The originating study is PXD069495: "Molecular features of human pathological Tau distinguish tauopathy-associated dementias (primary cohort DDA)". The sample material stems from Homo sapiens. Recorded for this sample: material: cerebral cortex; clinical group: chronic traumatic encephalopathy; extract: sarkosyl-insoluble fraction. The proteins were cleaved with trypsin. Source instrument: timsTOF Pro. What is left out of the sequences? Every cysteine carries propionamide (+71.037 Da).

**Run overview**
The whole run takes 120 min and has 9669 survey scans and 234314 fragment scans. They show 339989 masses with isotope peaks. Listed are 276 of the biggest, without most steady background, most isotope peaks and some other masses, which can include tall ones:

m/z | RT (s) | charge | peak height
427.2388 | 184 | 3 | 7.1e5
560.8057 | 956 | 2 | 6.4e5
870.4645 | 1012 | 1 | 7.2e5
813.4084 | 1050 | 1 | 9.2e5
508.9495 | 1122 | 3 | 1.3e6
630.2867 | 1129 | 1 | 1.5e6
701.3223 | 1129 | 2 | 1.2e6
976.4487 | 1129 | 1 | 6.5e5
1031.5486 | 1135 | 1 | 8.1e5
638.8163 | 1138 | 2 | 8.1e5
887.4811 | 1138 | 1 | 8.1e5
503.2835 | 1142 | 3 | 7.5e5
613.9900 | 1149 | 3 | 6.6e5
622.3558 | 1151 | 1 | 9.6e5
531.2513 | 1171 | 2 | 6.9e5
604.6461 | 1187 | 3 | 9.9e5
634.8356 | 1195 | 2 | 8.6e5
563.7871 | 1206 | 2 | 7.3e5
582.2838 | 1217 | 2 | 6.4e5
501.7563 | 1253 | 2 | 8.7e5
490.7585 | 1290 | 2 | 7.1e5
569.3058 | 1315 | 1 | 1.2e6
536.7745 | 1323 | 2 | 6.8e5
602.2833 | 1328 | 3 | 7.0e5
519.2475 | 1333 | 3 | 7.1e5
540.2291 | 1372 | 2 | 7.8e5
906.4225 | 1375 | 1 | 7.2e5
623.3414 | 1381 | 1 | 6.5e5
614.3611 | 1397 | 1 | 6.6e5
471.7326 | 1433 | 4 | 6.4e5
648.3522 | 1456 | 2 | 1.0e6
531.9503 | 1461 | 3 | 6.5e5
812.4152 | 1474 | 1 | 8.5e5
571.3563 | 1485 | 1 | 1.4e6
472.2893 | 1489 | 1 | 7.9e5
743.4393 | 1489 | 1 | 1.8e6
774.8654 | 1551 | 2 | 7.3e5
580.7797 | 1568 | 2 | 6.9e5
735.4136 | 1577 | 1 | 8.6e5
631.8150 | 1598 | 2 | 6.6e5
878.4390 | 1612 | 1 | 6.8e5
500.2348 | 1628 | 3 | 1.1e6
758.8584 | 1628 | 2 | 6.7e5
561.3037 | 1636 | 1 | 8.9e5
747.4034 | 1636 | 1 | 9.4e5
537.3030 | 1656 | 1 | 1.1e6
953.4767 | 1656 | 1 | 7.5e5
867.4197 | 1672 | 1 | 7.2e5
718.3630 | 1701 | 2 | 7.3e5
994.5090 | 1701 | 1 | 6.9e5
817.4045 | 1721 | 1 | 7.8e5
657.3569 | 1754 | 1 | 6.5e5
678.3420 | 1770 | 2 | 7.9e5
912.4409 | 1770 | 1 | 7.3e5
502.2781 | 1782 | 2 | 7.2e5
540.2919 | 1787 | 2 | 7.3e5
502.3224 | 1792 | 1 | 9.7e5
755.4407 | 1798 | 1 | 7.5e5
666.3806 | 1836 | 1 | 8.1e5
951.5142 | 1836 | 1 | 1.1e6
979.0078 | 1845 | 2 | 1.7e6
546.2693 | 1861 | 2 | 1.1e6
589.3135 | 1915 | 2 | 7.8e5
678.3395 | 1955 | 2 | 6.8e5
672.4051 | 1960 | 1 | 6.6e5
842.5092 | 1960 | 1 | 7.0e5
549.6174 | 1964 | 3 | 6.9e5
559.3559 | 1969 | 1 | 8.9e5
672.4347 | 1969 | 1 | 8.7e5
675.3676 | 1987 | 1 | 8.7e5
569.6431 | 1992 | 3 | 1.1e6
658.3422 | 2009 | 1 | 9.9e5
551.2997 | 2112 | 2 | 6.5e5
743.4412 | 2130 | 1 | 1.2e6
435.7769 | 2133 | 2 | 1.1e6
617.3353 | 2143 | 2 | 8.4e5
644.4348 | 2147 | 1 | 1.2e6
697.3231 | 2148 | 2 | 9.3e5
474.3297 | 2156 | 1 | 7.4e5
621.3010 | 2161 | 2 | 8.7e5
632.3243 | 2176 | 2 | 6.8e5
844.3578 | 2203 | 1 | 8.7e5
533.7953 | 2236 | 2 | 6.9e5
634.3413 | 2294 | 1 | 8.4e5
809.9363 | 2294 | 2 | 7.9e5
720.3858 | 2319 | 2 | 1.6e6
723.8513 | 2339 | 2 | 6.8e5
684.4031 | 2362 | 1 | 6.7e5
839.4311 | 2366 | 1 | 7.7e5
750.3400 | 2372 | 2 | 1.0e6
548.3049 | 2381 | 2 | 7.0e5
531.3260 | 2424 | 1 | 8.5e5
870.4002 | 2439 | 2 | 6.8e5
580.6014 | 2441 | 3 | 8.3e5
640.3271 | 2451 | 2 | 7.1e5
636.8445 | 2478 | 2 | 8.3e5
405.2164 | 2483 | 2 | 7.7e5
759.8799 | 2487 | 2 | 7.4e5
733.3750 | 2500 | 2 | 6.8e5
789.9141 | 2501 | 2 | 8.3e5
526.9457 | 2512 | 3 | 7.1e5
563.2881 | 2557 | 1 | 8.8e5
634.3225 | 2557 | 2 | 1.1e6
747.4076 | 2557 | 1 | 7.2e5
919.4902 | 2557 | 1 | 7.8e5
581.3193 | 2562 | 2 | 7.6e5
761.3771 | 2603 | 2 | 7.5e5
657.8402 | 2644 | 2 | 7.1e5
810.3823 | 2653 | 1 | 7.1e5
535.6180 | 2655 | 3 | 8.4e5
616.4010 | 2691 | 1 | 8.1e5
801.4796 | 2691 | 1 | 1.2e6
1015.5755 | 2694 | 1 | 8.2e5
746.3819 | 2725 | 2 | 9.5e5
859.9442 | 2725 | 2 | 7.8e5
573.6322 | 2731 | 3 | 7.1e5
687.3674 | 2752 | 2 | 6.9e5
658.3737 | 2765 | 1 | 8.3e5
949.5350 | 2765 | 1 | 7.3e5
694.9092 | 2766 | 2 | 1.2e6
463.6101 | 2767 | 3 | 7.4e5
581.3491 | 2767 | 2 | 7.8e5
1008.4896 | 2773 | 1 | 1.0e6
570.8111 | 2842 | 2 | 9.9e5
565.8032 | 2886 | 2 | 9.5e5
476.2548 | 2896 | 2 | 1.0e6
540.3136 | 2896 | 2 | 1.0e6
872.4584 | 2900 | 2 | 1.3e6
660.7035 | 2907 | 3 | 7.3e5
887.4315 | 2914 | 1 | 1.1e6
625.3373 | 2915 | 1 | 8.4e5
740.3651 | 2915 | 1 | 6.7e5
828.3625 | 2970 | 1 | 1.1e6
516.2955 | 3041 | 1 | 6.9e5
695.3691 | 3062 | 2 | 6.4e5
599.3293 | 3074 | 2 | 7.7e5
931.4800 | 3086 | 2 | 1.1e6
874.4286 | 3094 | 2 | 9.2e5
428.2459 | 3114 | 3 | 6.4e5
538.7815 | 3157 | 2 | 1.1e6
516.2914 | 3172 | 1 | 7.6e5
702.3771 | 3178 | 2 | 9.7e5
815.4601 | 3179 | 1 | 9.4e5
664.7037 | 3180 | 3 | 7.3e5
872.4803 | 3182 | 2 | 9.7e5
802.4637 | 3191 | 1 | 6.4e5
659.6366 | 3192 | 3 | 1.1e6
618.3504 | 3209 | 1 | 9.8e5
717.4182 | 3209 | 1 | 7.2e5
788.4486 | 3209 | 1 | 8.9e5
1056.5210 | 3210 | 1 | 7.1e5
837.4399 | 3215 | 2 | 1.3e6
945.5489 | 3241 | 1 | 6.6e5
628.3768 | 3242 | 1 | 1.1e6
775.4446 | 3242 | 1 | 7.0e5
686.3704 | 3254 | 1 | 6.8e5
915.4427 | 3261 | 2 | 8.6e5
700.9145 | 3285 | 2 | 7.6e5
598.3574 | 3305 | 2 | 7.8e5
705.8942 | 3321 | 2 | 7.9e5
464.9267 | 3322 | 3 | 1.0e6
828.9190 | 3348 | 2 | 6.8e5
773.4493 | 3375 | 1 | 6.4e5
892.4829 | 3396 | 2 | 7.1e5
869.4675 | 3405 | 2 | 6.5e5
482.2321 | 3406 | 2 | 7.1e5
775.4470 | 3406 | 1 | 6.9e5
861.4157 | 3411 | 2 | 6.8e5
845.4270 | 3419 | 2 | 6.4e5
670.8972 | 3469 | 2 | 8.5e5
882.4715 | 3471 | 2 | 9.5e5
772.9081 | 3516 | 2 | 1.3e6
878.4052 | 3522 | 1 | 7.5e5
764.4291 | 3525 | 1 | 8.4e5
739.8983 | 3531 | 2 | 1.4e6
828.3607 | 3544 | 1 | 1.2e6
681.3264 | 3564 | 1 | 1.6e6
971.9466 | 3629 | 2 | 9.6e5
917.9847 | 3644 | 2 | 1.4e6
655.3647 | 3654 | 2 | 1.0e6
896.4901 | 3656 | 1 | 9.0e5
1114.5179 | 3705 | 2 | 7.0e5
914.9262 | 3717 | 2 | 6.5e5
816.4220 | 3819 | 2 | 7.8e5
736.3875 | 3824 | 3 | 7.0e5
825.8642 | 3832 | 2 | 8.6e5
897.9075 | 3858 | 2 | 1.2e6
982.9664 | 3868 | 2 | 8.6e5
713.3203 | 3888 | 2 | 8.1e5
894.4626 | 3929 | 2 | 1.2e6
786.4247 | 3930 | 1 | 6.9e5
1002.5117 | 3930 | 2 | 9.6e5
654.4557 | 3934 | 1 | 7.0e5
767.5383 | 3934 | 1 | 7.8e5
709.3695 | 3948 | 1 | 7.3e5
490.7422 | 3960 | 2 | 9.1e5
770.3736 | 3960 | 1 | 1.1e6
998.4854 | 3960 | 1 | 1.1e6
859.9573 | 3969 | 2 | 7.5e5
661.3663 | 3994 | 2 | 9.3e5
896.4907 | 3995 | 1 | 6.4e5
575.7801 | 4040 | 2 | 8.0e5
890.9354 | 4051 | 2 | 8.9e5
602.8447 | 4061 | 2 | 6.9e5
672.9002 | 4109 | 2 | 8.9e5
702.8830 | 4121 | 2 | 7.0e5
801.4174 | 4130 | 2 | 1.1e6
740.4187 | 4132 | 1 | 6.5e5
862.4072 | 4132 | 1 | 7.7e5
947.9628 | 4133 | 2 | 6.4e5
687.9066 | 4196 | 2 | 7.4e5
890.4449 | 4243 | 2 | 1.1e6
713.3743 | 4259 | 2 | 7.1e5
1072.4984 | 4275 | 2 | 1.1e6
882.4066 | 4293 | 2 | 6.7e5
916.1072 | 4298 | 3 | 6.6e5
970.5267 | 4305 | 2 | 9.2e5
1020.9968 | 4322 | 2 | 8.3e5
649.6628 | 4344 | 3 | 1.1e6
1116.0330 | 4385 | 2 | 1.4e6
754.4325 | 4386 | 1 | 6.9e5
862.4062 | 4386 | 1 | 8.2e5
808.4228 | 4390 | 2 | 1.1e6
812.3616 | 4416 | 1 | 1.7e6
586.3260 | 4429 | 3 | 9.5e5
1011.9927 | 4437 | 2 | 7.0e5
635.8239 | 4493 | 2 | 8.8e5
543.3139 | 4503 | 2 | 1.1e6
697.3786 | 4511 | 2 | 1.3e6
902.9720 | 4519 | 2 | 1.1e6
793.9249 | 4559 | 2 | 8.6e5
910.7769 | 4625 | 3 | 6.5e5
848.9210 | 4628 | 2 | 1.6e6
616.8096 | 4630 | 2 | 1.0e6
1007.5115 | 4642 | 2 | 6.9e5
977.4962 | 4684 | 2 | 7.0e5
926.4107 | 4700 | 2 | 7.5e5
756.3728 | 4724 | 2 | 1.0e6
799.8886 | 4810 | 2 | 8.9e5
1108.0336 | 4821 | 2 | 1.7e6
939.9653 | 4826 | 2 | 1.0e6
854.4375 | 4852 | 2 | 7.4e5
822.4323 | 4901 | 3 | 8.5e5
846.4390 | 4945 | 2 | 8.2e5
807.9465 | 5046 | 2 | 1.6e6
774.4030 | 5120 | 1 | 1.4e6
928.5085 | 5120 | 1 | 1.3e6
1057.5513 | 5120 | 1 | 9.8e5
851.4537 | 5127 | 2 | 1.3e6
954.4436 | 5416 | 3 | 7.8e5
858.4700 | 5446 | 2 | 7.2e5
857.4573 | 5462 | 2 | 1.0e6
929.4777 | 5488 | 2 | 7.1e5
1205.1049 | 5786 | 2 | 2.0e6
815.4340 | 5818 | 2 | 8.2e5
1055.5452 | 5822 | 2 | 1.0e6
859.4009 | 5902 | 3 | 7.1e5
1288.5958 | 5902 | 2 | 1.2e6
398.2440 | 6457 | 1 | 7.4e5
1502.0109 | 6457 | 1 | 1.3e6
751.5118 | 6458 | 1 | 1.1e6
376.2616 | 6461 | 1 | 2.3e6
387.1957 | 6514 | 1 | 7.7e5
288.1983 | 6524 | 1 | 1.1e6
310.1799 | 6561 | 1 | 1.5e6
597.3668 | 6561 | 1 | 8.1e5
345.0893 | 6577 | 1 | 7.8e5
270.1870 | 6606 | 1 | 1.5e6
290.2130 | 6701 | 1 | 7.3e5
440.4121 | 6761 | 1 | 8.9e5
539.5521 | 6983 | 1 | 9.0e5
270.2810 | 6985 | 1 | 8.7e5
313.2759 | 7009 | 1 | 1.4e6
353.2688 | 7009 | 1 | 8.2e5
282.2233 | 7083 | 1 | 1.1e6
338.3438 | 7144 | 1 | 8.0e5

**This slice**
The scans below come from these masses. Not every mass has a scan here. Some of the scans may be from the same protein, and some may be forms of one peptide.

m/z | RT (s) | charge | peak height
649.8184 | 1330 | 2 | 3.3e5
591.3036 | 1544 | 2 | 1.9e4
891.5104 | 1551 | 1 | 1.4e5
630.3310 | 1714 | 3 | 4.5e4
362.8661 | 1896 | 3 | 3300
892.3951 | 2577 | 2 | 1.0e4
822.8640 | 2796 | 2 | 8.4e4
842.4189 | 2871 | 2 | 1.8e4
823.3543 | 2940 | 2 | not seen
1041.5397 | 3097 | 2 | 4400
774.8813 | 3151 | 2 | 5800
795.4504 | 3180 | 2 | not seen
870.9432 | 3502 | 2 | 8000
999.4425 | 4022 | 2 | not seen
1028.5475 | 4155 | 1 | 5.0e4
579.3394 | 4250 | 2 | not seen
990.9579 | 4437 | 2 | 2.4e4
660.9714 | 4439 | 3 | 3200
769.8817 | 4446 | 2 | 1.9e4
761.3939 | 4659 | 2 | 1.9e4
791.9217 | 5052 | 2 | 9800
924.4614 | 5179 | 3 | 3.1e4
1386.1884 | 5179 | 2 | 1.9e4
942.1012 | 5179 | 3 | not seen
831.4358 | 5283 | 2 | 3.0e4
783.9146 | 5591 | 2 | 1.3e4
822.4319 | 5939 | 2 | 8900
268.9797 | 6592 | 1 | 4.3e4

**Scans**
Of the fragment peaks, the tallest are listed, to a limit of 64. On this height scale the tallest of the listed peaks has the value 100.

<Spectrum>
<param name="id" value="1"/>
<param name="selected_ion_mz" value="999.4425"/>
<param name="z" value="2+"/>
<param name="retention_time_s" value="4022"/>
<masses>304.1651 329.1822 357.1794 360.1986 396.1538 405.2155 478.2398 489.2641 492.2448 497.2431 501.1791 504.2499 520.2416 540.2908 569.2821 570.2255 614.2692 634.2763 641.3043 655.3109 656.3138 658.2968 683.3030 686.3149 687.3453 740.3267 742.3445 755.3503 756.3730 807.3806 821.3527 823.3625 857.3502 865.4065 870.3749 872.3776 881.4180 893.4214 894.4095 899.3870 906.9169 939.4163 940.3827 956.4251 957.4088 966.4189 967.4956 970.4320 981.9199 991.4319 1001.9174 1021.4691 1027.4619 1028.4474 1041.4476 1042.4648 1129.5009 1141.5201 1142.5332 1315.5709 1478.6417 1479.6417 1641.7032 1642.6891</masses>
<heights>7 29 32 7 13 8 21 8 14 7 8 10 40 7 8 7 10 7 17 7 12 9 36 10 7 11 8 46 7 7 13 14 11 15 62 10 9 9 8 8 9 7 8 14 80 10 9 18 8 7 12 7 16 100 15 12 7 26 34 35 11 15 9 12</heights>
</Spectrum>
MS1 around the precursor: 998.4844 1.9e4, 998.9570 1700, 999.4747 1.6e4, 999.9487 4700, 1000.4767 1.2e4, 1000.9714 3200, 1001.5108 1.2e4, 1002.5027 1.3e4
Fragment assignments:
y4	478.2398
y5	641.3043
y6	755.3503
y7	870.3749
y8	957.4088
y9	1028.4474
y10	1141.5201
y11	1315.5709
y11^2	658.2968
y12	1478.6417
y13	1641.7032
y13^2	821.3527
b4	357.1794
b5	520.2416
b6	683.3030
b7	857.3502
b8	970.4320
y8-NH3	940.3827
a4	329.1822
a5	492.2448
a6	655.3109
int(AGIY)	405.2155
int(YYC)	501.1791
y10 isotope	1142.5332
y12 isotope	1479.6417
Peptide: DAGIYYCLASN(deam)NYGM(ox)VR 95%

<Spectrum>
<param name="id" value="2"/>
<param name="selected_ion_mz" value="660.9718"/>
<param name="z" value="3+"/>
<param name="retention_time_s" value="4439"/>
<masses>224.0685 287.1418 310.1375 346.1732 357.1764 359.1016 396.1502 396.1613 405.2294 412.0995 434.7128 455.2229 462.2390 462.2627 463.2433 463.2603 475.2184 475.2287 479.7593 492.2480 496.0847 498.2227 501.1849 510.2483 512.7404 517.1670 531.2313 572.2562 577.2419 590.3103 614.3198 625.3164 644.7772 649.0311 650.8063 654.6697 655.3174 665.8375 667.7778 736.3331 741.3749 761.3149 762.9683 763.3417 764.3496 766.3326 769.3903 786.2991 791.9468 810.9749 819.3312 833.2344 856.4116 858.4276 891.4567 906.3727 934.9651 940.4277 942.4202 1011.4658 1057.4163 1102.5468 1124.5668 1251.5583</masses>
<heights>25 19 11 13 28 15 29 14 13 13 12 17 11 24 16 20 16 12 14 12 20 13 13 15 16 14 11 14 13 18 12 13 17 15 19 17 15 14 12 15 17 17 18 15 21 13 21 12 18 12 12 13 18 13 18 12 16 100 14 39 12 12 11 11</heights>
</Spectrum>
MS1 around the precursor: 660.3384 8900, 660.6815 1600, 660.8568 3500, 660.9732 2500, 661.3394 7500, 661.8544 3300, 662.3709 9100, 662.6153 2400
Compared with scan 1, the neutral mass is about 16.98 Da lighter. Shared peaks include scan 1's b4. Shifted by that mass: that scan's y8 to 940.4277, y9 to 1011.4658, y10 to 1124.5668.
Fragment assignments:
y3	405.2294
y5	625.3164
y8	940.4277
y9	1011.4658
y10	1124.5668
b4	357.1764
Peptide: DAGIYYCLASNNYGMVR 90%

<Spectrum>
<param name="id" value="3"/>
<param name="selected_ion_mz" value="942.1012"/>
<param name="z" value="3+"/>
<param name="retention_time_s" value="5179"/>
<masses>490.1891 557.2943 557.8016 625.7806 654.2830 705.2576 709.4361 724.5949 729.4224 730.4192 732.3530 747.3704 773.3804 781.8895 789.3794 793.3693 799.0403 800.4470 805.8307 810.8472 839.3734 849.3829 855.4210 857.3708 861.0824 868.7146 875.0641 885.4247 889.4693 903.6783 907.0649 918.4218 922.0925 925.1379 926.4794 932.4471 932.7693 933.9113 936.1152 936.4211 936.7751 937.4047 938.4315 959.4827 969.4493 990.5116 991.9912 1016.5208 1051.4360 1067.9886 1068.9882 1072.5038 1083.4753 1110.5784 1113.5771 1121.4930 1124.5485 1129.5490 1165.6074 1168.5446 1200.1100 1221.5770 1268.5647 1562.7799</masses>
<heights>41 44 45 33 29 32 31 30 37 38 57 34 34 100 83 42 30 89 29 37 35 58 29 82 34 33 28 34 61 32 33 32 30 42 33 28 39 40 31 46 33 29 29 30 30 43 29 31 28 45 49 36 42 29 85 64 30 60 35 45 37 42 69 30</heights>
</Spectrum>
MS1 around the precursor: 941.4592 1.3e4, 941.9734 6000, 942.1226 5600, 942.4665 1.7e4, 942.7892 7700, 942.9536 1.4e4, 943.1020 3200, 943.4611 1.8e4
Fragment assignments:
y7	729.4224
y8	800.4470
y10	1016.5208
y11	1113.5771
y11^2	557.2943
y21^2	1067.9886
y22^2	1124.5485
b5	490.1891
b8	789.3794
b10	959.4827
y16-H2O^2	810.8472
precursor-NH3^3	936.4211
Peptide: GDGPYSLVAVINSAQDAPSEAPTEVGVK and an iron(III) ion in place of three protons (+52.911 Da), position not fixed by the fragments 40%

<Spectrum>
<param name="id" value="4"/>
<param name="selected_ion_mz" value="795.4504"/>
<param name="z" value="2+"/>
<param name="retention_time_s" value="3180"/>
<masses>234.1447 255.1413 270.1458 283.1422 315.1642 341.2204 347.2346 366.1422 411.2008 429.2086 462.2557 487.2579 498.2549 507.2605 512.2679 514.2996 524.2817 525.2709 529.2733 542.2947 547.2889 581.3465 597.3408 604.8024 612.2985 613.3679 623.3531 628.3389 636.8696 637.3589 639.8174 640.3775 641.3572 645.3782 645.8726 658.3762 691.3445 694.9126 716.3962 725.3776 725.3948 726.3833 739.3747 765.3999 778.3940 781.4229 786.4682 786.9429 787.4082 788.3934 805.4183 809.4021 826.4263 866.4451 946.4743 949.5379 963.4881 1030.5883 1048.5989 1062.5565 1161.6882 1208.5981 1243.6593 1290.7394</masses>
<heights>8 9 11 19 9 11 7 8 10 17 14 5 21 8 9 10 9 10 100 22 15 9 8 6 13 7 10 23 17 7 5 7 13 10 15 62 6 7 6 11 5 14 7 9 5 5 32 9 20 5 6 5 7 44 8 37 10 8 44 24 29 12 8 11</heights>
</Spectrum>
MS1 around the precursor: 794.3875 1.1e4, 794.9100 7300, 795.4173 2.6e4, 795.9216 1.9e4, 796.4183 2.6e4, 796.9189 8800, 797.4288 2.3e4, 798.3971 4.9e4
Fragment assignments: -
Peptide: no confident match

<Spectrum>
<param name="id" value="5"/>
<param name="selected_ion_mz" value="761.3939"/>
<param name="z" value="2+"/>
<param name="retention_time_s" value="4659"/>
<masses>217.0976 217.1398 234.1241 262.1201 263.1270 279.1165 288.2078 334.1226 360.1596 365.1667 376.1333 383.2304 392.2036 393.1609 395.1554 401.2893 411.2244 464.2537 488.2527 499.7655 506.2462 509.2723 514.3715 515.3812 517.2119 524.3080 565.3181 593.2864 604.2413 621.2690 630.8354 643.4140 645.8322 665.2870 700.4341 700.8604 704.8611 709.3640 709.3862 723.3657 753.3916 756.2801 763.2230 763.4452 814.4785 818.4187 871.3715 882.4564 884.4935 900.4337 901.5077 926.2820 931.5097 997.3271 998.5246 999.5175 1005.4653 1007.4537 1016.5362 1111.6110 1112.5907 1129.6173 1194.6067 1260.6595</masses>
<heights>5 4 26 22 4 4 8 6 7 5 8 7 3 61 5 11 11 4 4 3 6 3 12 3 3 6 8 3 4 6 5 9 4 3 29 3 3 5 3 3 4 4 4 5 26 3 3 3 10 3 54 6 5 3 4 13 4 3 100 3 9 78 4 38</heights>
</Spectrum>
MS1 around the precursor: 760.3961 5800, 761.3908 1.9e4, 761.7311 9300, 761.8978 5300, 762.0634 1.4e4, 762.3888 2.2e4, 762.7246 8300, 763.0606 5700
Fragment assignments:
y2	288.2078
y3	401.2893
y4	514.3715
y5	643.4140
y6	700.4341
y7	814.4785
y8	901.5077
y9	1016.5362
y10	1129.6173
y10^2	565.3181
y11	1260.6595
y11^2	630.8354
b2	262.1201
b3	393.1609
b4	506.2462
b5	621.2690
y8-NH3	884.4935
y9-H2O	998.5246
y9-NH3	999.5175
y9-H2O^2	499.7655
y10-H2O	1111.6110
y10-NH3	1112.5907
b3-NH3	376.1333
b5-NH3	604.2413
a2	234.1241
a3	365.1667
int(FM)	279.1165
int(MLD)	360.1596
int(FML)	392.2036
Peptide: NFMLDSNGELLIR 99%

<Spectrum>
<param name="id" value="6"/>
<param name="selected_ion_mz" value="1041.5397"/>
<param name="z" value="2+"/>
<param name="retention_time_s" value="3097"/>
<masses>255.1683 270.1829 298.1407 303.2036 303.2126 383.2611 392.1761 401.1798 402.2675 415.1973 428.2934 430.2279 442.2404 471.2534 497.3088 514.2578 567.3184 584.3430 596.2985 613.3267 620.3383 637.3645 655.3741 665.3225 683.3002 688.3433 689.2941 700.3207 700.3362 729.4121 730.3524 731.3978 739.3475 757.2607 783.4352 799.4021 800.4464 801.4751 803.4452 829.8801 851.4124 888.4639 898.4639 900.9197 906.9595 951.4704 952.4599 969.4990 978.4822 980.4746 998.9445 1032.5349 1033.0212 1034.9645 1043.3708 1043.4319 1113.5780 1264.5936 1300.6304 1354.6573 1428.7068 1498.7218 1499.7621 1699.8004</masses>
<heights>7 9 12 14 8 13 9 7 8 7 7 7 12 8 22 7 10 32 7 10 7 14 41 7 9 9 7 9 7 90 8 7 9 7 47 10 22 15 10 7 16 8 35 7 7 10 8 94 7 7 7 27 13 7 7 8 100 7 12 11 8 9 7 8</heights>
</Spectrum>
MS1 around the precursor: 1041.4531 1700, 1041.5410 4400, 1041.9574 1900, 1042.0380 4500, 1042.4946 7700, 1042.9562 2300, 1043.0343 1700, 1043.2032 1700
Fragment assignments:
y3	303.2036
y4	402.2675
y7	729.4121
y8	800.4464
y11	1113.5780
y15	1498.7218
y17	1699.8004
y18^2	906.9595
b3	270.1829
b4	383.2611
b5	497.3088
b6	584.3430
b7	655.3741
b8	783.4352
b9	898.4639
b10	969.4990
b6-NH3	567.3184
b7-H2O	637.3645
b10-H2O	951.4704
b10-NH3	952.4599
b13-H2O	1264.5936
precursor-H2O^2	1032.5349
precursor-NH3^2	1033.0212
int(EAP)	298.1407
int(NSAQ)	401.1798
Peptide: VAVINSAQDAPSEAPTEVGVK 99%

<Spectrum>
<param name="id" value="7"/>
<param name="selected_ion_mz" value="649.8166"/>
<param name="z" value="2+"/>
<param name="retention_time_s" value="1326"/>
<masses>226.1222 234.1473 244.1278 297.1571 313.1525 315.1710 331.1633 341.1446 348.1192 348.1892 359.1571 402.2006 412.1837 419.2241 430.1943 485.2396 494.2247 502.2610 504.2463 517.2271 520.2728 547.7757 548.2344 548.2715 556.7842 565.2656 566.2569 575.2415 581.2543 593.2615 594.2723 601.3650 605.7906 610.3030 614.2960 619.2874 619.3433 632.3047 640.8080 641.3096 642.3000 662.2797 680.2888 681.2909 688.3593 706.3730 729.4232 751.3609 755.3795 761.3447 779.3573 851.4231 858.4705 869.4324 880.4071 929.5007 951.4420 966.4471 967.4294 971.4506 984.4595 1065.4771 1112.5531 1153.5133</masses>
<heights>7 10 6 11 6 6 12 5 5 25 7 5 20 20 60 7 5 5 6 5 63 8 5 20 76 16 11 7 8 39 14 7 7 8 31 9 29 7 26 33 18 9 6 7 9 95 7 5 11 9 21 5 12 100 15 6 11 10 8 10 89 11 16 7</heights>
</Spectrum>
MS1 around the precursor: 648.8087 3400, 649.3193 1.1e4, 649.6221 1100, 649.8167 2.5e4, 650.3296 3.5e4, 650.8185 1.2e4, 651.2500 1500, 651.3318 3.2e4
Fragment assignments:
y2	234.1473
y7	869.4324
y8	984.4595
y10^2	593.2615
b3	315.1710
b4	430.1943
b7^2	412.1837
b9	1065.4771
y7-H2O	851.4231
y8-H2O	966.4471
y8-NH3	967.4294
b3-H2O	297.1571
a4	402.2006
precursor-H2O^2	640.8080
precursor-NH3^2	641.3096
Peptide: LSNDHQQNQSK 80%

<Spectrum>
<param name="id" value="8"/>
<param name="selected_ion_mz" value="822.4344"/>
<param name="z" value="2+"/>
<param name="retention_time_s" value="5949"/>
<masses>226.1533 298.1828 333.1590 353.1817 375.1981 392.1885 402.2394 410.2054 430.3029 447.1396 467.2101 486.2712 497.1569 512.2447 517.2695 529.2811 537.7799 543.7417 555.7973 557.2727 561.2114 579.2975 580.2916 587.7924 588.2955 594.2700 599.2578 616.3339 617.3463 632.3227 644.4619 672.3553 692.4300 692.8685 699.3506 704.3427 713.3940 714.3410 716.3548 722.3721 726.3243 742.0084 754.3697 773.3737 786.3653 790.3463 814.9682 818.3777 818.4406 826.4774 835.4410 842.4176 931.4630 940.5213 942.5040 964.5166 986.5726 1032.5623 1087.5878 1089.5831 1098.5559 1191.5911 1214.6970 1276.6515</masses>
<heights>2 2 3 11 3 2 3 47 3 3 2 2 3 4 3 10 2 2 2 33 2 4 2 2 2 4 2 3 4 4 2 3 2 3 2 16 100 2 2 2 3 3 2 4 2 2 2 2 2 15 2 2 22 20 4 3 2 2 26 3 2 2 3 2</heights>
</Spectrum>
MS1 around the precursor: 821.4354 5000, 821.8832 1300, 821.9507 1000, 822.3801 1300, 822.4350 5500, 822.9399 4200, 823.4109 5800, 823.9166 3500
Fragment assignments:
y3	402.2394
y4	517.2695
y5	616.3339
y6	713.3940
y7	826.4774
y8	940.5213
y9	1087.5878
b3	353.1817
b4	410.2054
b5	557.2727
b6	704.3427
b7	818.3777
b8	931.4630
b4-H2O	392.1885
Peptide: (pyro)-EIQGFFNIPVDNLR 75%

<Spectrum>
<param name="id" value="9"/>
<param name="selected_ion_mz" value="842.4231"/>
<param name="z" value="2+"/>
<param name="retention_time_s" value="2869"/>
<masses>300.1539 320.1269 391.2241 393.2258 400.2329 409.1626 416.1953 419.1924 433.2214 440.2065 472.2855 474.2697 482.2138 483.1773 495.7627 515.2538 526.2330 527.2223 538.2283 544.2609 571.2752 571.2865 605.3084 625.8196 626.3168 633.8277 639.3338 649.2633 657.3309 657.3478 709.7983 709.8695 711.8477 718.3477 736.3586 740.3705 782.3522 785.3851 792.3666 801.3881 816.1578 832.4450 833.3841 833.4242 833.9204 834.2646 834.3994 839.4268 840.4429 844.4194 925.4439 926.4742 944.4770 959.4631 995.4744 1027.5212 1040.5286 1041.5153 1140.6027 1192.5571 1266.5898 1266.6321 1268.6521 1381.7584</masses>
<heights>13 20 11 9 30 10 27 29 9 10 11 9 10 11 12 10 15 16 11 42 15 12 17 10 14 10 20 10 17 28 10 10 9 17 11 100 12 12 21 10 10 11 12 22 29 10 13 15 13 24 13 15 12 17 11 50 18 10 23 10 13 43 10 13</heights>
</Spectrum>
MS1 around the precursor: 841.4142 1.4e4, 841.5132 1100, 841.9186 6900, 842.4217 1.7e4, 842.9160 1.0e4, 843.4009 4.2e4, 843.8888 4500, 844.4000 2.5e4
Fragment assignments:
y3	400.2329
y4	515.2538
y7	740.3705
y8	839.4268
y10	1027.5212
y11	1140.6027
y12	1268.6521
y13	1381.7584
b3	416.1953
b4	544.2609
b5	657.3309
b8	944.4770
y12-H2O^2	625.8196
y12-NH3^2	626.3168
b4-NH3	527.2223
b5-H2O	639.3338
b8-H2O	926.4742
b12-H2O	1266.6321
precursor-H2O^2	833.4242
precursor-NH3^2	833.9204
Peptide: QCLQLSTVPGADPQR 99%

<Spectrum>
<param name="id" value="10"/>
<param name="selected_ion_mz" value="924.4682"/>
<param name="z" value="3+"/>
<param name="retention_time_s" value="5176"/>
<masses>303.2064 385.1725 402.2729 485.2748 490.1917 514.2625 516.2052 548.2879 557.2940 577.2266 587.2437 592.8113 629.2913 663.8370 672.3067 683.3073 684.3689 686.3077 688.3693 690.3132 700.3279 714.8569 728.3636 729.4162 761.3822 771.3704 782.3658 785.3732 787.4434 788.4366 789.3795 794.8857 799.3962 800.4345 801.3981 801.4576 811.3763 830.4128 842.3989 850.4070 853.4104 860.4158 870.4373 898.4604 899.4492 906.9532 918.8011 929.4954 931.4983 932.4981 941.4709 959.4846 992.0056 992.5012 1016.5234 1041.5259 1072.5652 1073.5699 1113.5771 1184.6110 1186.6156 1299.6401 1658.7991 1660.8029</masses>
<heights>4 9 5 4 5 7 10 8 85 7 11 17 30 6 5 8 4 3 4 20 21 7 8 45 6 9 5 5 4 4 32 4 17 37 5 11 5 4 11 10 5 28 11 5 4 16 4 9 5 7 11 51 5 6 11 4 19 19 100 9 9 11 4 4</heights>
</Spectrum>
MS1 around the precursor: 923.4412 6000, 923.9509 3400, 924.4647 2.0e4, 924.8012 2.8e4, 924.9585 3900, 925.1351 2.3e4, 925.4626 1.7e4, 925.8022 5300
Against scan 6, this peptide measures about 689.32 Da heavier. Recurring here: that scan's y3, y4, y7, y11 and y18^2. Shifted by that mass: that scan's b3 to 959.4846 (b10 here), b4 to 1072.5652 (b11 here), b5 to 1186.6156 (b12 here), b10 to 1658.7991 (b17 here).
Fragment assignments:
y3	303.2064
y4	402.2729
y7	729.4162
y9	929.4954
y10	1016.5234
y11	1113.5771
y11^2	557.2940
y12	1184.6110
y12^2	592.8113
y13	1299.6401
y17^2	850.4070
y18^2	906.9532
y20^2	992.0056
y21^2	1041.5259
b5	490.1917
b6	577.2266
b7	690.3132
b8	789.3795
b9	860.4158
b10	959.4846
b11	1072.5652
b12	1186.6156
b17	1658.7991
y11-H2O^2	548.2879
b7-H2O	672.3067
b8-H2O	771.3704
b9-H2O	842.3989
b10-H2O	941.4709
a8	761.3822
precursor-NH3^3	918.8011
int(APSE)	385.1725
y20^2 isotope	992.5012
b11 isotope	1073.5699
Peptide: GDGPYSLVAVINSAQDAPSEAPTEVGVK 99%

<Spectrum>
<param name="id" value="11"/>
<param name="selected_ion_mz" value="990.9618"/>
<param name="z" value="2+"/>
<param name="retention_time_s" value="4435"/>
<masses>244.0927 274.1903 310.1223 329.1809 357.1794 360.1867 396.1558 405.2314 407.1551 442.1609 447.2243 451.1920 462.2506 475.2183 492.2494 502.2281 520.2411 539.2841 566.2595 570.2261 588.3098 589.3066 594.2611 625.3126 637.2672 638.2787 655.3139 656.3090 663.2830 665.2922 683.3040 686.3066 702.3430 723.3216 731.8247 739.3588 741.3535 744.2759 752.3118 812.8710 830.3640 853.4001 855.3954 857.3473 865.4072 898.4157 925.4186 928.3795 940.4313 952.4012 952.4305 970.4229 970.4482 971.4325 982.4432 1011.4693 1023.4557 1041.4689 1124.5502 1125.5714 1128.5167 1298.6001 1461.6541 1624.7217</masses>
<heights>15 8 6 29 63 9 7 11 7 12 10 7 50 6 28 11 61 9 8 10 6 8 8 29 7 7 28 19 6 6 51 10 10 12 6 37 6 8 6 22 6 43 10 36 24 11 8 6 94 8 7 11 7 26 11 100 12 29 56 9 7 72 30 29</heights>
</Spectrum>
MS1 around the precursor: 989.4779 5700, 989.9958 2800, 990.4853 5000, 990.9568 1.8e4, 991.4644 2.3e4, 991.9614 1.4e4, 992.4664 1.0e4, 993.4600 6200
Same neutral mass as scan 2, in a different charge state and at about the same time. Shared peaks include scan 2's b4, y3, y5, y8, y9 and y10.
Fragment assignments:
y2	274.1903
y3	405.2314
y4	462.2506
y5	625.3126
y6	739.3588
y7	853.4001
y8	940.4313
y9	1011.4693
y10	1124.5502
y11	1298.6001
y12	1461.6541
y13	1624.7217
y13^2	812.8710
b3	244.0927
b4	357.1794
b5	520.2411
b6	683.3040
b7	857.3473
b8	970.4229
b9	1041.4689
b10	1128.5167
b5-H2O	502.2281
b6-H2O	665.2922
b8-H2O	952.4305
b9-H2O	1023.4557
a4	329.1809
a5	492.2494
a6	655.3139
precursor-NH3^2	982.4432
Peptide: DAGIYYCLASNNYGMVR 99%

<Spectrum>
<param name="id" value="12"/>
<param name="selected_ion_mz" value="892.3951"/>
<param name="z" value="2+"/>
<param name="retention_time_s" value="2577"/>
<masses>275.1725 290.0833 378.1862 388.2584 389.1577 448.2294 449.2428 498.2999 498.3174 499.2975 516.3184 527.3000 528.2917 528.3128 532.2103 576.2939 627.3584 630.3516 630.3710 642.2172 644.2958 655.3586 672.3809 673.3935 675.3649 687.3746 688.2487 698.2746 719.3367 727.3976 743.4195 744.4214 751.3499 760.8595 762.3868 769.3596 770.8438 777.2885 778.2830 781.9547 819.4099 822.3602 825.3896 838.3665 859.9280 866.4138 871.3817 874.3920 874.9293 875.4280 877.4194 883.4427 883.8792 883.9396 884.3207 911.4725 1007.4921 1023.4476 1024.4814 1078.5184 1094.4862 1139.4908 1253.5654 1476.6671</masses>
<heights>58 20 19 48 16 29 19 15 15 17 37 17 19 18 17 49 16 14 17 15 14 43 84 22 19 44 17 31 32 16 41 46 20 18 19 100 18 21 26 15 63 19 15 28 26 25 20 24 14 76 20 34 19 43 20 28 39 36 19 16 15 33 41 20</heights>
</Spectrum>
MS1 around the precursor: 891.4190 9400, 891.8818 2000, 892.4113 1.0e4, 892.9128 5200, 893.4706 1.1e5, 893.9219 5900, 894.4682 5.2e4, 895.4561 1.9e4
Fragment assignments:
y3	448.2294
y4	576.2939
y5	675.3649
y6	762.3868
y7	819.4099
y9	1007.4921
y10	1078.5184
y14^2	769.3596
b5	532.2103
b7	777.2885
b6-H2O	688.2487
precursor-NH3^2	883.8792
Peptide: MDPSTCASTGSVQWSR 99%

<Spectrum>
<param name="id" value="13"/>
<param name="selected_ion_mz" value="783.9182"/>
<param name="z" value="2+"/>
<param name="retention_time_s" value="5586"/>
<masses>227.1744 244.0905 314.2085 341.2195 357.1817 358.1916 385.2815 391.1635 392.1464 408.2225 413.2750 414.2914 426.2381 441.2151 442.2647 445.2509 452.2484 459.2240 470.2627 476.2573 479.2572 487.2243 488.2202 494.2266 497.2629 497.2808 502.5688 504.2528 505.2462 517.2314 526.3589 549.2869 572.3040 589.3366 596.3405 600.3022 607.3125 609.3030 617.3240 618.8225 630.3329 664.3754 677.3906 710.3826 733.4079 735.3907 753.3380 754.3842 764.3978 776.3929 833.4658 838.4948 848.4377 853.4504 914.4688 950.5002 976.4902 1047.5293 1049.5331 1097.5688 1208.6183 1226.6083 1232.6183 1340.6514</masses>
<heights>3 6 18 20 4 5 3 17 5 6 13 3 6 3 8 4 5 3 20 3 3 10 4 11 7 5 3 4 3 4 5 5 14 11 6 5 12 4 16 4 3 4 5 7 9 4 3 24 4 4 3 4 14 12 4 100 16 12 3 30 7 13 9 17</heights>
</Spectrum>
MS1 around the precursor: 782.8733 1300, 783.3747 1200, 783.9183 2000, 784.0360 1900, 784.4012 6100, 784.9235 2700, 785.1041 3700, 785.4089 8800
Fragment assignments:
y4	494.2266
y5	607.3125
y6	754.3842
y7	853.4504
y8	950.5002
y9	1097.5688
y9^2	549.2869
y10	1226.6083
y11	1340.6514
b2	227.1744
b3	341.2195
b4	470.2627
b5	617.3240
b4-H2O	452.2484
b5-NH3	600.3022
a4	442.2647
a5	589.3366
int(NE)	244.0905
int(NEF)	391.1635
Peptide: LLNEFPVFITMDK 99%

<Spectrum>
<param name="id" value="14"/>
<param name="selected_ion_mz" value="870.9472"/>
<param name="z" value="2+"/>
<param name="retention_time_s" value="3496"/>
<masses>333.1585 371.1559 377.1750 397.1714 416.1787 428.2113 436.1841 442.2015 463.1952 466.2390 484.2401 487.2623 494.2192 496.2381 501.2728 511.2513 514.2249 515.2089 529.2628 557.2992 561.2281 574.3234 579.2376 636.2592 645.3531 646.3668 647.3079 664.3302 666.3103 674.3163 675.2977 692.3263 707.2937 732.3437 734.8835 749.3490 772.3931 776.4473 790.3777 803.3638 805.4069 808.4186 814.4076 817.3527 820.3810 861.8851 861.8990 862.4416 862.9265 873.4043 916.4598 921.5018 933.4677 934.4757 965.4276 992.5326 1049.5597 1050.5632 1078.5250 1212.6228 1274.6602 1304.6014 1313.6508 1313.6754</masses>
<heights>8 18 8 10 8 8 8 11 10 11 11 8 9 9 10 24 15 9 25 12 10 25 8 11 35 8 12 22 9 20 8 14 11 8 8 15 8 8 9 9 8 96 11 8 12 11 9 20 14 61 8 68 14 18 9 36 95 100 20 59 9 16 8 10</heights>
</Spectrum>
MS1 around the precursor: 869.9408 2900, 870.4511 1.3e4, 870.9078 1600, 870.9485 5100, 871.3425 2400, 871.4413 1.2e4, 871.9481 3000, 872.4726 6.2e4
Fragment assignments:
y5	574.3234
y6	645.3531
y7	808.4186
y8	921.5018
y9	992.5326
y10	1049.5597
y11	1212.6228
y12	1313.6754
y15^2	814.4076
b4	428.2113
b5	529.2628
b6	692.3263
b7	749.3490
b8	820.3810
b9	933.4677
y5-NH3	557.2992
y15-H2O^2	805.4069
b5-H2O	511.2513
b6-H2O	674.3163
b6-NH3	675.2977
b8-NH3	803.3638
b10-H2O	1078.5250
a6	664.3302
precursor-NH3^2	862.4416
int(AENT)	416.1787
int(NTYG)	436.1841
y10 isotope	1050.5632
Peptide: IAENTYGAIYANAELK 99%

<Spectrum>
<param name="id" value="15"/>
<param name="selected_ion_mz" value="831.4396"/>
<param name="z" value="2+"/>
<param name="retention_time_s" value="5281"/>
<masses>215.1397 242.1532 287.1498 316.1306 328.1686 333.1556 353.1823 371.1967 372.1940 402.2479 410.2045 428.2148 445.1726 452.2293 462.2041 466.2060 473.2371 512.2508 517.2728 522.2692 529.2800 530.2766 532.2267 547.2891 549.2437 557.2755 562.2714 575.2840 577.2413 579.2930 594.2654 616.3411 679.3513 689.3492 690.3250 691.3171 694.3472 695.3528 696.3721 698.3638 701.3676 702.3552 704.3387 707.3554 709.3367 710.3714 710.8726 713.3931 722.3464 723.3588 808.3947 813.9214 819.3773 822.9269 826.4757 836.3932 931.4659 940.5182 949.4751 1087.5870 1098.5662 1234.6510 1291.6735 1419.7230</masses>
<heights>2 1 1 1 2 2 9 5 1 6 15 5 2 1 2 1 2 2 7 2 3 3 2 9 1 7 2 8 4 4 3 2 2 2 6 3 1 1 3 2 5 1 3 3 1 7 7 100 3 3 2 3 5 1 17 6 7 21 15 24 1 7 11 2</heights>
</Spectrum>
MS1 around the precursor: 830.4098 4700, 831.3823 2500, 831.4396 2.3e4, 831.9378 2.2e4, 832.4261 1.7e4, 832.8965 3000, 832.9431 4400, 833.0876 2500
Fragment assignments:
y3	402.2479
y4	517.2728
y5	616.3411
y6	713.3931
y7	826.4757
y8	940.5182
y9	1087.5870
y10	1234.6510
y11	1291.6735
y12	1419.7230
y12^2	710.3714
b3	371.1967
b4	428.2148
b5	575.2840
b6	722.3464
b7	836.3932
b8	949.4751
y6-NH3	696.3721
y12-H2O^2	701.3676
b3-H2O	353.1823
b4-H2O	410.2045
b5-H2O	557.2755
b6-H2O	704.3387
b8-H2O	931.4659
a2	215.1397
a5	547.2891
a7	808.3947
precursor-NH3^2	822.9269
int(QGF)	333.1556
int(GFFN)	466.2060
int(FFNI)	522.2692
y12^2 isotope	710.8726
Peptide: EIQGFFNIPVDNLR 99%

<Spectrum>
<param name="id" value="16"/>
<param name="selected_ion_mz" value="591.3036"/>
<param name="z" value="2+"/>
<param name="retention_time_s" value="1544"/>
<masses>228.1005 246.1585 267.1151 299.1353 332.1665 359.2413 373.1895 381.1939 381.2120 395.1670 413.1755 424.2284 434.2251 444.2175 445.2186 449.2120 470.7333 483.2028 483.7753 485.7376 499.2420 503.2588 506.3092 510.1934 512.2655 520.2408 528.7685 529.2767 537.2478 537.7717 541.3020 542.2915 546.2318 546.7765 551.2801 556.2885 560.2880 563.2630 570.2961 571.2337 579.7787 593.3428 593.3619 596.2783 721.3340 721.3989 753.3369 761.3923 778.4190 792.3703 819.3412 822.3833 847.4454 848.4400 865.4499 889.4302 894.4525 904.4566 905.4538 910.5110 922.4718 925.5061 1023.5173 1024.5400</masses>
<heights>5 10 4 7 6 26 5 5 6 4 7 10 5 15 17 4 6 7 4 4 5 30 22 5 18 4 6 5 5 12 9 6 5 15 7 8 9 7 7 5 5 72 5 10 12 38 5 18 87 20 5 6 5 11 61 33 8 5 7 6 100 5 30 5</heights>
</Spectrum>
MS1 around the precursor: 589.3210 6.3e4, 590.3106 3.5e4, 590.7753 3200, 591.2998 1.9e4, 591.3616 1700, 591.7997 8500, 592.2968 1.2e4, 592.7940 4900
Fragment assignments:
y2	246.1585
y3	359.2413
y4	506.3092
y5	593.3428
y6	721.3989
y7	778.4190
y8	865.4499
y9	922.4718
y10	1023.5173
y10^2	512.2655
y7-NH3	761.3923
y7-NH3^2	381.1939
y8-H2O	847.4454
y8-NH3	848.4400
y8-H2O^2	424.2284
y9-H2O	904.4566
y9-NH3	905.4538
y10-H2O^2	503.2588
y11-H2O^2	546.7765
b4-H2O	299.1353
Peptide: ASTGSGQSFLAR 99%

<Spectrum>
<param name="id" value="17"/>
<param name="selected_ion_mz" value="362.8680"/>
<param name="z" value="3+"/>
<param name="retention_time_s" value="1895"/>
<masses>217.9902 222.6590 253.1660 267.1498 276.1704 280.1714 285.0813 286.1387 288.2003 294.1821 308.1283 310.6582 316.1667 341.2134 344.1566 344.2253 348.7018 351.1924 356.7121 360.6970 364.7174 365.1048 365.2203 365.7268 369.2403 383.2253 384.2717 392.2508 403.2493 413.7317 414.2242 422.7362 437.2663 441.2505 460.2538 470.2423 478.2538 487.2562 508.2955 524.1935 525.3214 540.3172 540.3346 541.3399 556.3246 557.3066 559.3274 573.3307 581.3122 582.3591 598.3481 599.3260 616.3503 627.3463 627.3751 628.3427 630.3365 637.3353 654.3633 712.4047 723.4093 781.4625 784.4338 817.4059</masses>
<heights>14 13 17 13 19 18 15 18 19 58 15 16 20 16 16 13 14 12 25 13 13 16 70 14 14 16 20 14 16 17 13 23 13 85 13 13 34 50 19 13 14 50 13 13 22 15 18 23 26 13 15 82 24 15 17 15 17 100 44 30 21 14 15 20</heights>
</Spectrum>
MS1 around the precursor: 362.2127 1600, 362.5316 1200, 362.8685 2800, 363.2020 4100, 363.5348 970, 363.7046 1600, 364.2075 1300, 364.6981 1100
Fragment assignments:
y3^2	222.6590
y4	559.3274
y4^2	280.1714
y5	616.3503
y6^2	365.2203
y7^2	422.7362
y8^2	487.2562
y5-H2O	598.3481
y5-NH3	599.3260
y6-NH3	712.4047
y6-NH3^2	356.7121
y7-H2O^2	413.7317
y7-NH3^2	414.2242
y8-H2O^2	478.2538
int(DLG)	286.1387
Peptide: LEDLGDLRR 99%

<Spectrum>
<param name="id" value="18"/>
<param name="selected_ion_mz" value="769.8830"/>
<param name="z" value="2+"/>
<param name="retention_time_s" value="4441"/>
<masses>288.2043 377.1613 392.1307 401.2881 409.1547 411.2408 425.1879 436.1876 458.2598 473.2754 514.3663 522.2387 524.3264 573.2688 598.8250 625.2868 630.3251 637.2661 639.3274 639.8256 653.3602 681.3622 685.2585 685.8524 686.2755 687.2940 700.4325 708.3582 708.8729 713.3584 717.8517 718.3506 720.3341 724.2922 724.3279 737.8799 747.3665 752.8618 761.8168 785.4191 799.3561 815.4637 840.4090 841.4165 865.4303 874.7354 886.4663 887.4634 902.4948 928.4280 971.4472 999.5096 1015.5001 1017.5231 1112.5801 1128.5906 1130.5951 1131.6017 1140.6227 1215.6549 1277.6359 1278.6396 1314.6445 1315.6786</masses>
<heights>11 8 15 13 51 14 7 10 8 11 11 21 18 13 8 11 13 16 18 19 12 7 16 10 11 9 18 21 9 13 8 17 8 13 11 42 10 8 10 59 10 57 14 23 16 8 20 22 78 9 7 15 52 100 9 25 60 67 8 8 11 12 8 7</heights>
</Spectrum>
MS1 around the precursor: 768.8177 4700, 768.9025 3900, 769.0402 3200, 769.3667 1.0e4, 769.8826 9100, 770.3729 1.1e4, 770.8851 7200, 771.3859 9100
Compared with scan 5, this peptide measures about 16.98 Da heavier. Shared peaks include that scan's y2, y3, y4 and y6. Shifted by that mass, divided by the ion's charge: that scan's y11 to 1277.6359, y11^2 to 639.3274.
Fragment assignments:
y2	288.2043
y3	401.2881
y4	514.3663
y6	700.4325
y7	815.4637
y8	902.4948
y9	1017.5231
y10	1130.5951
y11	1277.6359
y11^2	639.3274
b3	409.1547
b4	522.2387
b5	637.2661
b6	724.2922
y9-H2O	999.5096
y11-H2O^2	630.3251
b3-NH3	392.1307
b5-CH4SO	573.2688
precursor-CH4SO^2	737.8799
y11^2 isotope	639.8256
y10 isotope	1131.6017
y11 isotope	1278.6396
Peptide: NFM(ox)LDSN(deam)GELLIR 99%

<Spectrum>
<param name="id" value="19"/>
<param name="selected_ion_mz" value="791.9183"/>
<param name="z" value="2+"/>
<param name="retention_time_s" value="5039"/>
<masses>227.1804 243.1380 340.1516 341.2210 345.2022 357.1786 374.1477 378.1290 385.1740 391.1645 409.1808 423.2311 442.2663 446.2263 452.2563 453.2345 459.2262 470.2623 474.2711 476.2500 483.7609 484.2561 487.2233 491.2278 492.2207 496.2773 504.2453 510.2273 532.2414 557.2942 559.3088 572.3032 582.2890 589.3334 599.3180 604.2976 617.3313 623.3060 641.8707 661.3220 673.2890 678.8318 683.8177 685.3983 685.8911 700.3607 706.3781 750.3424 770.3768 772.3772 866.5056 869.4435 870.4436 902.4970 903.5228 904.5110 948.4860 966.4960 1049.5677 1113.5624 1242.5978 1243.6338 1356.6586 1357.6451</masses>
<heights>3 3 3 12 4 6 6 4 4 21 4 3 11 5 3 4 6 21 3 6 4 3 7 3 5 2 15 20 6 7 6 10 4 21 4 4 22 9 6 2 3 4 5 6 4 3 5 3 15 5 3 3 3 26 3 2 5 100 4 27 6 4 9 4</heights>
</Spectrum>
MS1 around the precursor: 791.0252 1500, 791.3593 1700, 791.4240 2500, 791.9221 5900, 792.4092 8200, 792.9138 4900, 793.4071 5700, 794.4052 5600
Against scan 13, this peptide measures about 16.00 Da heavier. The peaks in common include scan 13's b3, b4 and b5. Moved by the same mass: that scan's y4 to 510.2273, y5 to 623.3060, y6 to 770.3768, y7 to 869.4435, y8 to 966.4960.
Fragment assignments:
y3	409.1808
y4	510.2273
y5	623.3060
y6	770.3768
y7	869.4435
y8	966.4960
y8^2	483.7609
y9	1113.5624
y9^2	557.2942
y10	1242.5978
y11	1356.6586
y11^2	678.8318
b3	341.2210
b4	470.2623
b5	617.3313
y3-H2O	391.1645
y4-CH4SO	446.2263
y4-H2O	492.2207
y5-CH4SO	559.3088
y6-CH4SO	706.3781
y8-CH4SO	902.4970
y8-H2O	948.4860
y9-CH4SO	1049.5677
b4-H2O	452.2563
b4-NH3	453.2345
b5-H2O	599.3180
a4	442.2663
a5	589.3334
int(LNE)	357.1786
int(LNEF)	504.2453
y7 isotope	870.4436
Peptide: LLNEFPVFITM(ox)DK 99%

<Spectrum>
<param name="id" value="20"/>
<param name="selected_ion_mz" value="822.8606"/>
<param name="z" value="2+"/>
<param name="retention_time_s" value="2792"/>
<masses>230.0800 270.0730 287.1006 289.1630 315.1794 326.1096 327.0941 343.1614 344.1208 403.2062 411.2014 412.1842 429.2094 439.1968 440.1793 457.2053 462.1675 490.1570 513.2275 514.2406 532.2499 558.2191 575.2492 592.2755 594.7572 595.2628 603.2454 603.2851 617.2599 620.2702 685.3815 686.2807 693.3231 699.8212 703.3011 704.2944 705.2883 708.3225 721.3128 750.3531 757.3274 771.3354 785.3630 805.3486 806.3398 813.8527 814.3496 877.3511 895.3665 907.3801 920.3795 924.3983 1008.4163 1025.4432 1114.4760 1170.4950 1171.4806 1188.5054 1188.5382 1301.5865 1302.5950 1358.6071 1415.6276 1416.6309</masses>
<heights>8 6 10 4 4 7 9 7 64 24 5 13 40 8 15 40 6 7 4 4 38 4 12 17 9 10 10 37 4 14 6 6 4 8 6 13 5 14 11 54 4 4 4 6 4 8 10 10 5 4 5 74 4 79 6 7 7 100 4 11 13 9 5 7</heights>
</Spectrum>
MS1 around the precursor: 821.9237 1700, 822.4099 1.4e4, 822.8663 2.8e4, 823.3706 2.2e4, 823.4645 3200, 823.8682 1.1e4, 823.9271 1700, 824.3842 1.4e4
Fragment assignments:
y2	289.1630
y3	403.2062
y4	532.2499
y5	603.2851
y6	750.3531
y7	924.3983
y8	1025.4432
y8^2	513.2275
y9	1188.5054
y9^2	594.7572
y10	1301.5865
y11	1358.6071
y12	1415.6276
y12^2	708.3225
b2	230.0800
b3	287.1006
b4	344.1208
b5	457.2053
b6	620.2702
b7	721.3128
b8	895.3665
y4-H2O	514.2406
y7-NH3	907.3801
y8-NH3	1008.4163
y9-H2O	1170.4950
y9-NH3	1171.4806
y12-NH3^2	699.8212
y13-NH3^2	757.3274
b3-NH3	270.0730
b4-H2O	326.1096
b4-NH3	327.0941
b5-H2O	439.1968
b5-NH3	440.1793
b6-NH3	603.2454
b7-H2O	703.3011
b7-NH3	704.2944
b8-H2O	877.3511
a5	429.2094
a6	592.2755
a7	693.3231
precursor-H2O^2	813.8527
precursor-NH3^2	814.3496
int(DGGI)	343.1614
y9^2 isotope	595.2628
y10 isotope	1302.5950
y12 isotope	1416.6309
Peptide: NDGGIYTCFAENNR 99%

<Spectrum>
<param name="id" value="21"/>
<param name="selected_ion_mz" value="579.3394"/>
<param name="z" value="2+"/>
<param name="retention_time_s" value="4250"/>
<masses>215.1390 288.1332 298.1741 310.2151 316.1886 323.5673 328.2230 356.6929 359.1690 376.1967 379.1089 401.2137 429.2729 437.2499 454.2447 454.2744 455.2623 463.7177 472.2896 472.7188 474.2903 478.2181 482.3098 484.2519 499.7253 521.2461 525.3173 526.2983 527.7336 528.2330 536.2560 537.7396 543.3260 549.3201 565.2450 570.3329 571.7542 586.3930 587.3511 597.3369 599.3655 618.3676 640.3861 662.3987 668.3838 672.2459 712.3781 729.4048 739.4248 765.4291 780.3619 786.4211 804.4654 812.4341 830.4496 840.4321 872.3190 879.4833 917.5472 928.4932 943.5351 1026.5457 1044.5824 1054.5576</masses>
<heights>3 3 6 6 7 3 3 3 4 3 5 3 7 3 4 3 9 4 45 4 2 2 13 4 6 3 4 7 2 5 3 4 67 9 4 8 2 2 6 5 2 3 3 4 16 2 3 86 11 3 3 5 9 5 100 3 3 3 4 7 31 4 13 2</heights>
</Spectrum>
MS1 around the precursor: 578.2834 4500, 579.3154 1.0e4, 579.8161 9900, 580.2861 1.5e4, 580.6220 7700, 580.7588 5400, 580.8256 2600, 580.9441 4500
Fragment assignments:
y4	472.2896
y5	543.3260
y6	729.4048
y7	830.4496
y8	943.5351
y9	1044.5824
b2	215.1390
b3	328.2230
b4	429.2729
y4-H2O	454.2744
y4-NH3	455.2623
y5-H2O	525.3173
y5-NH3	526.2983
y6-NH3	712.3781
y6-NH3^2	356.6929
y7-H2O	812.4341
b3-H2O	310.2151
b5-H2O	597.3369
b7-H2O	765.4291
precursor-H2O^2	570.3329
int(TW)	288.1332
int(PLS)	298.1741
int(TIT)	316.1886
int(TWA)	359.1690
Peptide: LTITWAPLSR 99%

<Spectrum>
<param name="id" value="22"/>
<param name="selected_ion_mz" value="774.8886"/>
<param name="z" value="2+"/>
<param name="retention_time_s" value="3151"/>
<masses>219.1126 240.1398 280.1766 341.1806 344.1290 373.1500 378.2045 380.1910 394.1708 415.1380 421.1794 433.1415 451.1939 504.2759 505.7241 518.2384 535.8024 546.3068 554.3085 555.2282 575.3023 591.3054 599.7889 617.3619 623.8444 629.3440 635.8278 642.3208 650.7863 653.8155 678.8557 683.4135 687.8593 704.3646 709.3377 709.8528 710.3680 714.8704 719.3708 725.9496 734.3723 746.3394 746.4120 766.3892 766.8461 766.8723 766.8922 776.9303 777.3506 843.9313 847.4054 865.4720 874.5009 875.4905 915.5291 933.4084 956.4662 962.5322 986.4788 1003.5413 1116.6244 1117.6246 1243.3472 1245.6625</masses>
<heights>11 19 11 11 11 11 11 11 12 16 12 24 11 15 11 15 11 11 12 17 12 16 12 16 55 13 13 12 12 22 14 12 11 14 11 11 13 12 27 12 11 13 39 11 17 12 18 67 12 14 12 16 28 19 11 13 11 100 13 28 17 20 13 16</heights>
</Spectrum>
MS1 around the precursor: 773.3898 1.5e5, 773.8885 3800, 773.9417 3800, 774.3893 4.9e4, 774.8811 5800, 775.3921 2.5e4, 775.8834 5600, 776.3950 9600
Fragment assignments:
y4	504.2759
y5	617.3619
y6	746.4120
y7	874.5009
y8	1003.5413
y9	1116.6244
y10	1245.6625
y11^2	687.8593
b3	433.1415
y11-H2O^2	678.8557
y9 isotope	1117.6246
Peptide: CEELEKEISELR 99%

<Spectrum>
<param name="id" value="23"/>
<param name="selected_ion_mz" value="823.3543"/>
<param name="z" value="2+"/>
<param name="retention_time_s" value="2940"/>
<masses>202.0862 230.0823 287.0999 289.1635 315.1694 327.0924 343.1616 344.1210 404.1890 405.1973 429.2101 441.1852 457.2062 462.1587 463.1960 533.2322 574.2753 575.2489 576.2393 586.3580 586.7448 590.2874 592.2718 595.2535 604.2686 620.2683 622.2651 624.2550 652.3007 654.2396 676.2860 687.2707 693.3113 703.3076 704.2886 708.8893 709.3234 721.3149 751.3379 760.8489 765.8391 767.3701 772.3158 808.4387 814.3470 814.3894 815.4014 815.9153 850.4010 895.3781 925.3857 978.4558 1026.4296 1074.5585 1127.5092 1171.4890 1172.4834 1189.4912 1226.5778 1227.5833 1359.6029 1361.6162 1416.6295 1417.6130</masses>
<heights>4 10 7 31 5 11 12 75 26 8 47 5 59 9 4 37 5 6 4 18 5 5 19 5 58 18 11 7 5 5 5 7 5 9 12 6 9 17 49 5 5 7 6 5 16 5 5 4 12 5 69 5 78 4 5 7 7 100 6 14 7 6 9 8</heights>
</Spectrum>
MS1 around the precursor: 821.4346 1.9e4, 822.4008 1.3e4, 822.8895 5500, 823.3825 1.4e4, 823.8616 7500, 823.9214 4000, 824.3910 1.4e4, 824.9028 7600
Relative to scan 20, the neutral mass is about 0.99 Da heavier. Shared peaks include that scan's b3, b4, b5, b6, b7 and y2. Moved by the same mass: that scan's y3 to 404.1890, y4 to 533.2322, y5 to 604.2686, y6 to 751.3379, y7 to 925.3857.
Fragment assignments:
y2	289.1635
y3	404.1890
y4	533.2322
y5	604.2686
y6	751.3379
y7	925.3857
y7^2	463.1960
y8	1026.4296
y9	1189.4912
y9^2	595.2535
y11	1359.6029
y12	1416.6295
b3	287.0999
b4	344.1210
b5	457.2062
b6	620.2683
b7	721.3149
y9-H2O	1171.4890
y9-NH3	1172.4834
y9-NH3^2	586.7448
b4-NH3	327.0924
b7-H2O	703.3076
b7-NH3	704.2886
a2	202.0862
a5	429.2101
a6	592.2718
precursor-H2O^2	814.3470
int(DGGI)	343.1616
Peptide: NDGGIYTCFAEN(deam)NR 95%; or NDGGIYTCFAENN(deam)R 5%

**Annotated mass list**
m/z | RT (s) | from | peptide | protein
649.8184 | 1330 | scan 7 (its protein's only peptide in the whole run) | LSNDHQQNQSK (uncertain) | KMT5B, if the peptide is right (rests on one peptide)
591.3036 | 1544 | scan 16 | ASTGSGQSFLAR | HOOK3
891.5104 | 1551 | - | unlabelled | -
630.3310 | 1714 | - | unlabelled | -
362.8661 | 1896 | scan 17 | LEDLGDLRR | HOOK3
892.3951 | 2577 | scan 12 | MDPSTCASTGSVQWSR | ADAM10
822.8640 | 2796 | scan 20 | NDGGIYTCFAENNR | CNTN1
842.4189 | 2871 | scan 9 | QCLQLSTVPGADPQR | C2orf69
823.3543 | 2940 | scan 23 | NDGGIYTCFAEN(deam)NR (site uncertain) | CNTN1
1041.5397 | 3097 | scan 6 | VAVINSAQDAPSEAPTEVGVK | CNTN1
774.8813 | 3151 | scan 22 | CEELEKEISELR | HOOK3
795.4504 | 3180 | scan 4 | unlabelled | -
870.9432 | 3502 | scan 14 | IAENTYGAIYANAELK | CNTN1
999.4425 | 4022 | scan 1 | DAGIYYCLASN(deam)NYGM(ox)VR | CNTN1
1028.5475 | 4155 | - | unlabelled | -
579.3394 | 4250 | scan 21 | LTITWAPLSR | CNTN1
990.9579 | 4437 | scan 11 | DAGIYYCLASNNYGMVR | CNTN1
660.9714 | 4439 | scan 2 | DAGIYYCLASNNYGMVR | CNTN1
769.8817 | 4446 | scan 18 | NFM(ox)LDSN(deam)GELLIR | CNTN1
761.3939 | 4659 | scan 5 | NFMLDSNGELLIR | CNTN1
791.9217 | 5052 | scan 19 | LLNEFPVFITM(ox)DK | CNTN1
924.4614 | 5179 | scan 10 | GDGPYSLVAVINSAQDAPSEAPTEVGVK | CNTN1
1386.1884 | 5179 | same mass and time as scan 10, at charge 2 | GDGPYSLVAVINSAQDAPSEAPTEVGVK | CNTN1
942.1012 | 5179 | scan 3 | GDGPYSLVAVINSAQDAPSEAPTEVGVK with an iron(III) ion in place of three protons (+52.911 Da) (unlocalised) (only a guess) | CNTN1, if the peptide is right
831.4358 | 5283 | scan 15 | EIQGFFNIPVDNLR | PRPSAP2
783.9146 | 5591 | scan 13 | LLNEFPVFITMDK | CNTN1
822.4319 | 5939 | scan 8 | (pyro)-EIQGFFNIPVDNLR (uncertain) | PRPSAP2, if the peptide is right
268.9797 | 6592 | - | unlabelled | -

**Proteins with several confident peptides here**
- Scans 1, 2, 5, 6, 10, 11, 13, 14, 18, 19, 20, 21 and 23: 8 peptides of Contactin-1 (CNTN1, Q12860). These scans cover residues 108-124, 173-185, 392-407, 477-490, 559-571, 723-732 and 791-818 of its 1018 residues. Scan 3 may belong here too.
- Scans 16, 17 and 22: 3 peptides of Protein Hook homolog 3 (HOOK3, Q86VS8). These scans cover residues 272-283, 327-335 and 686-697 of its 718 residues.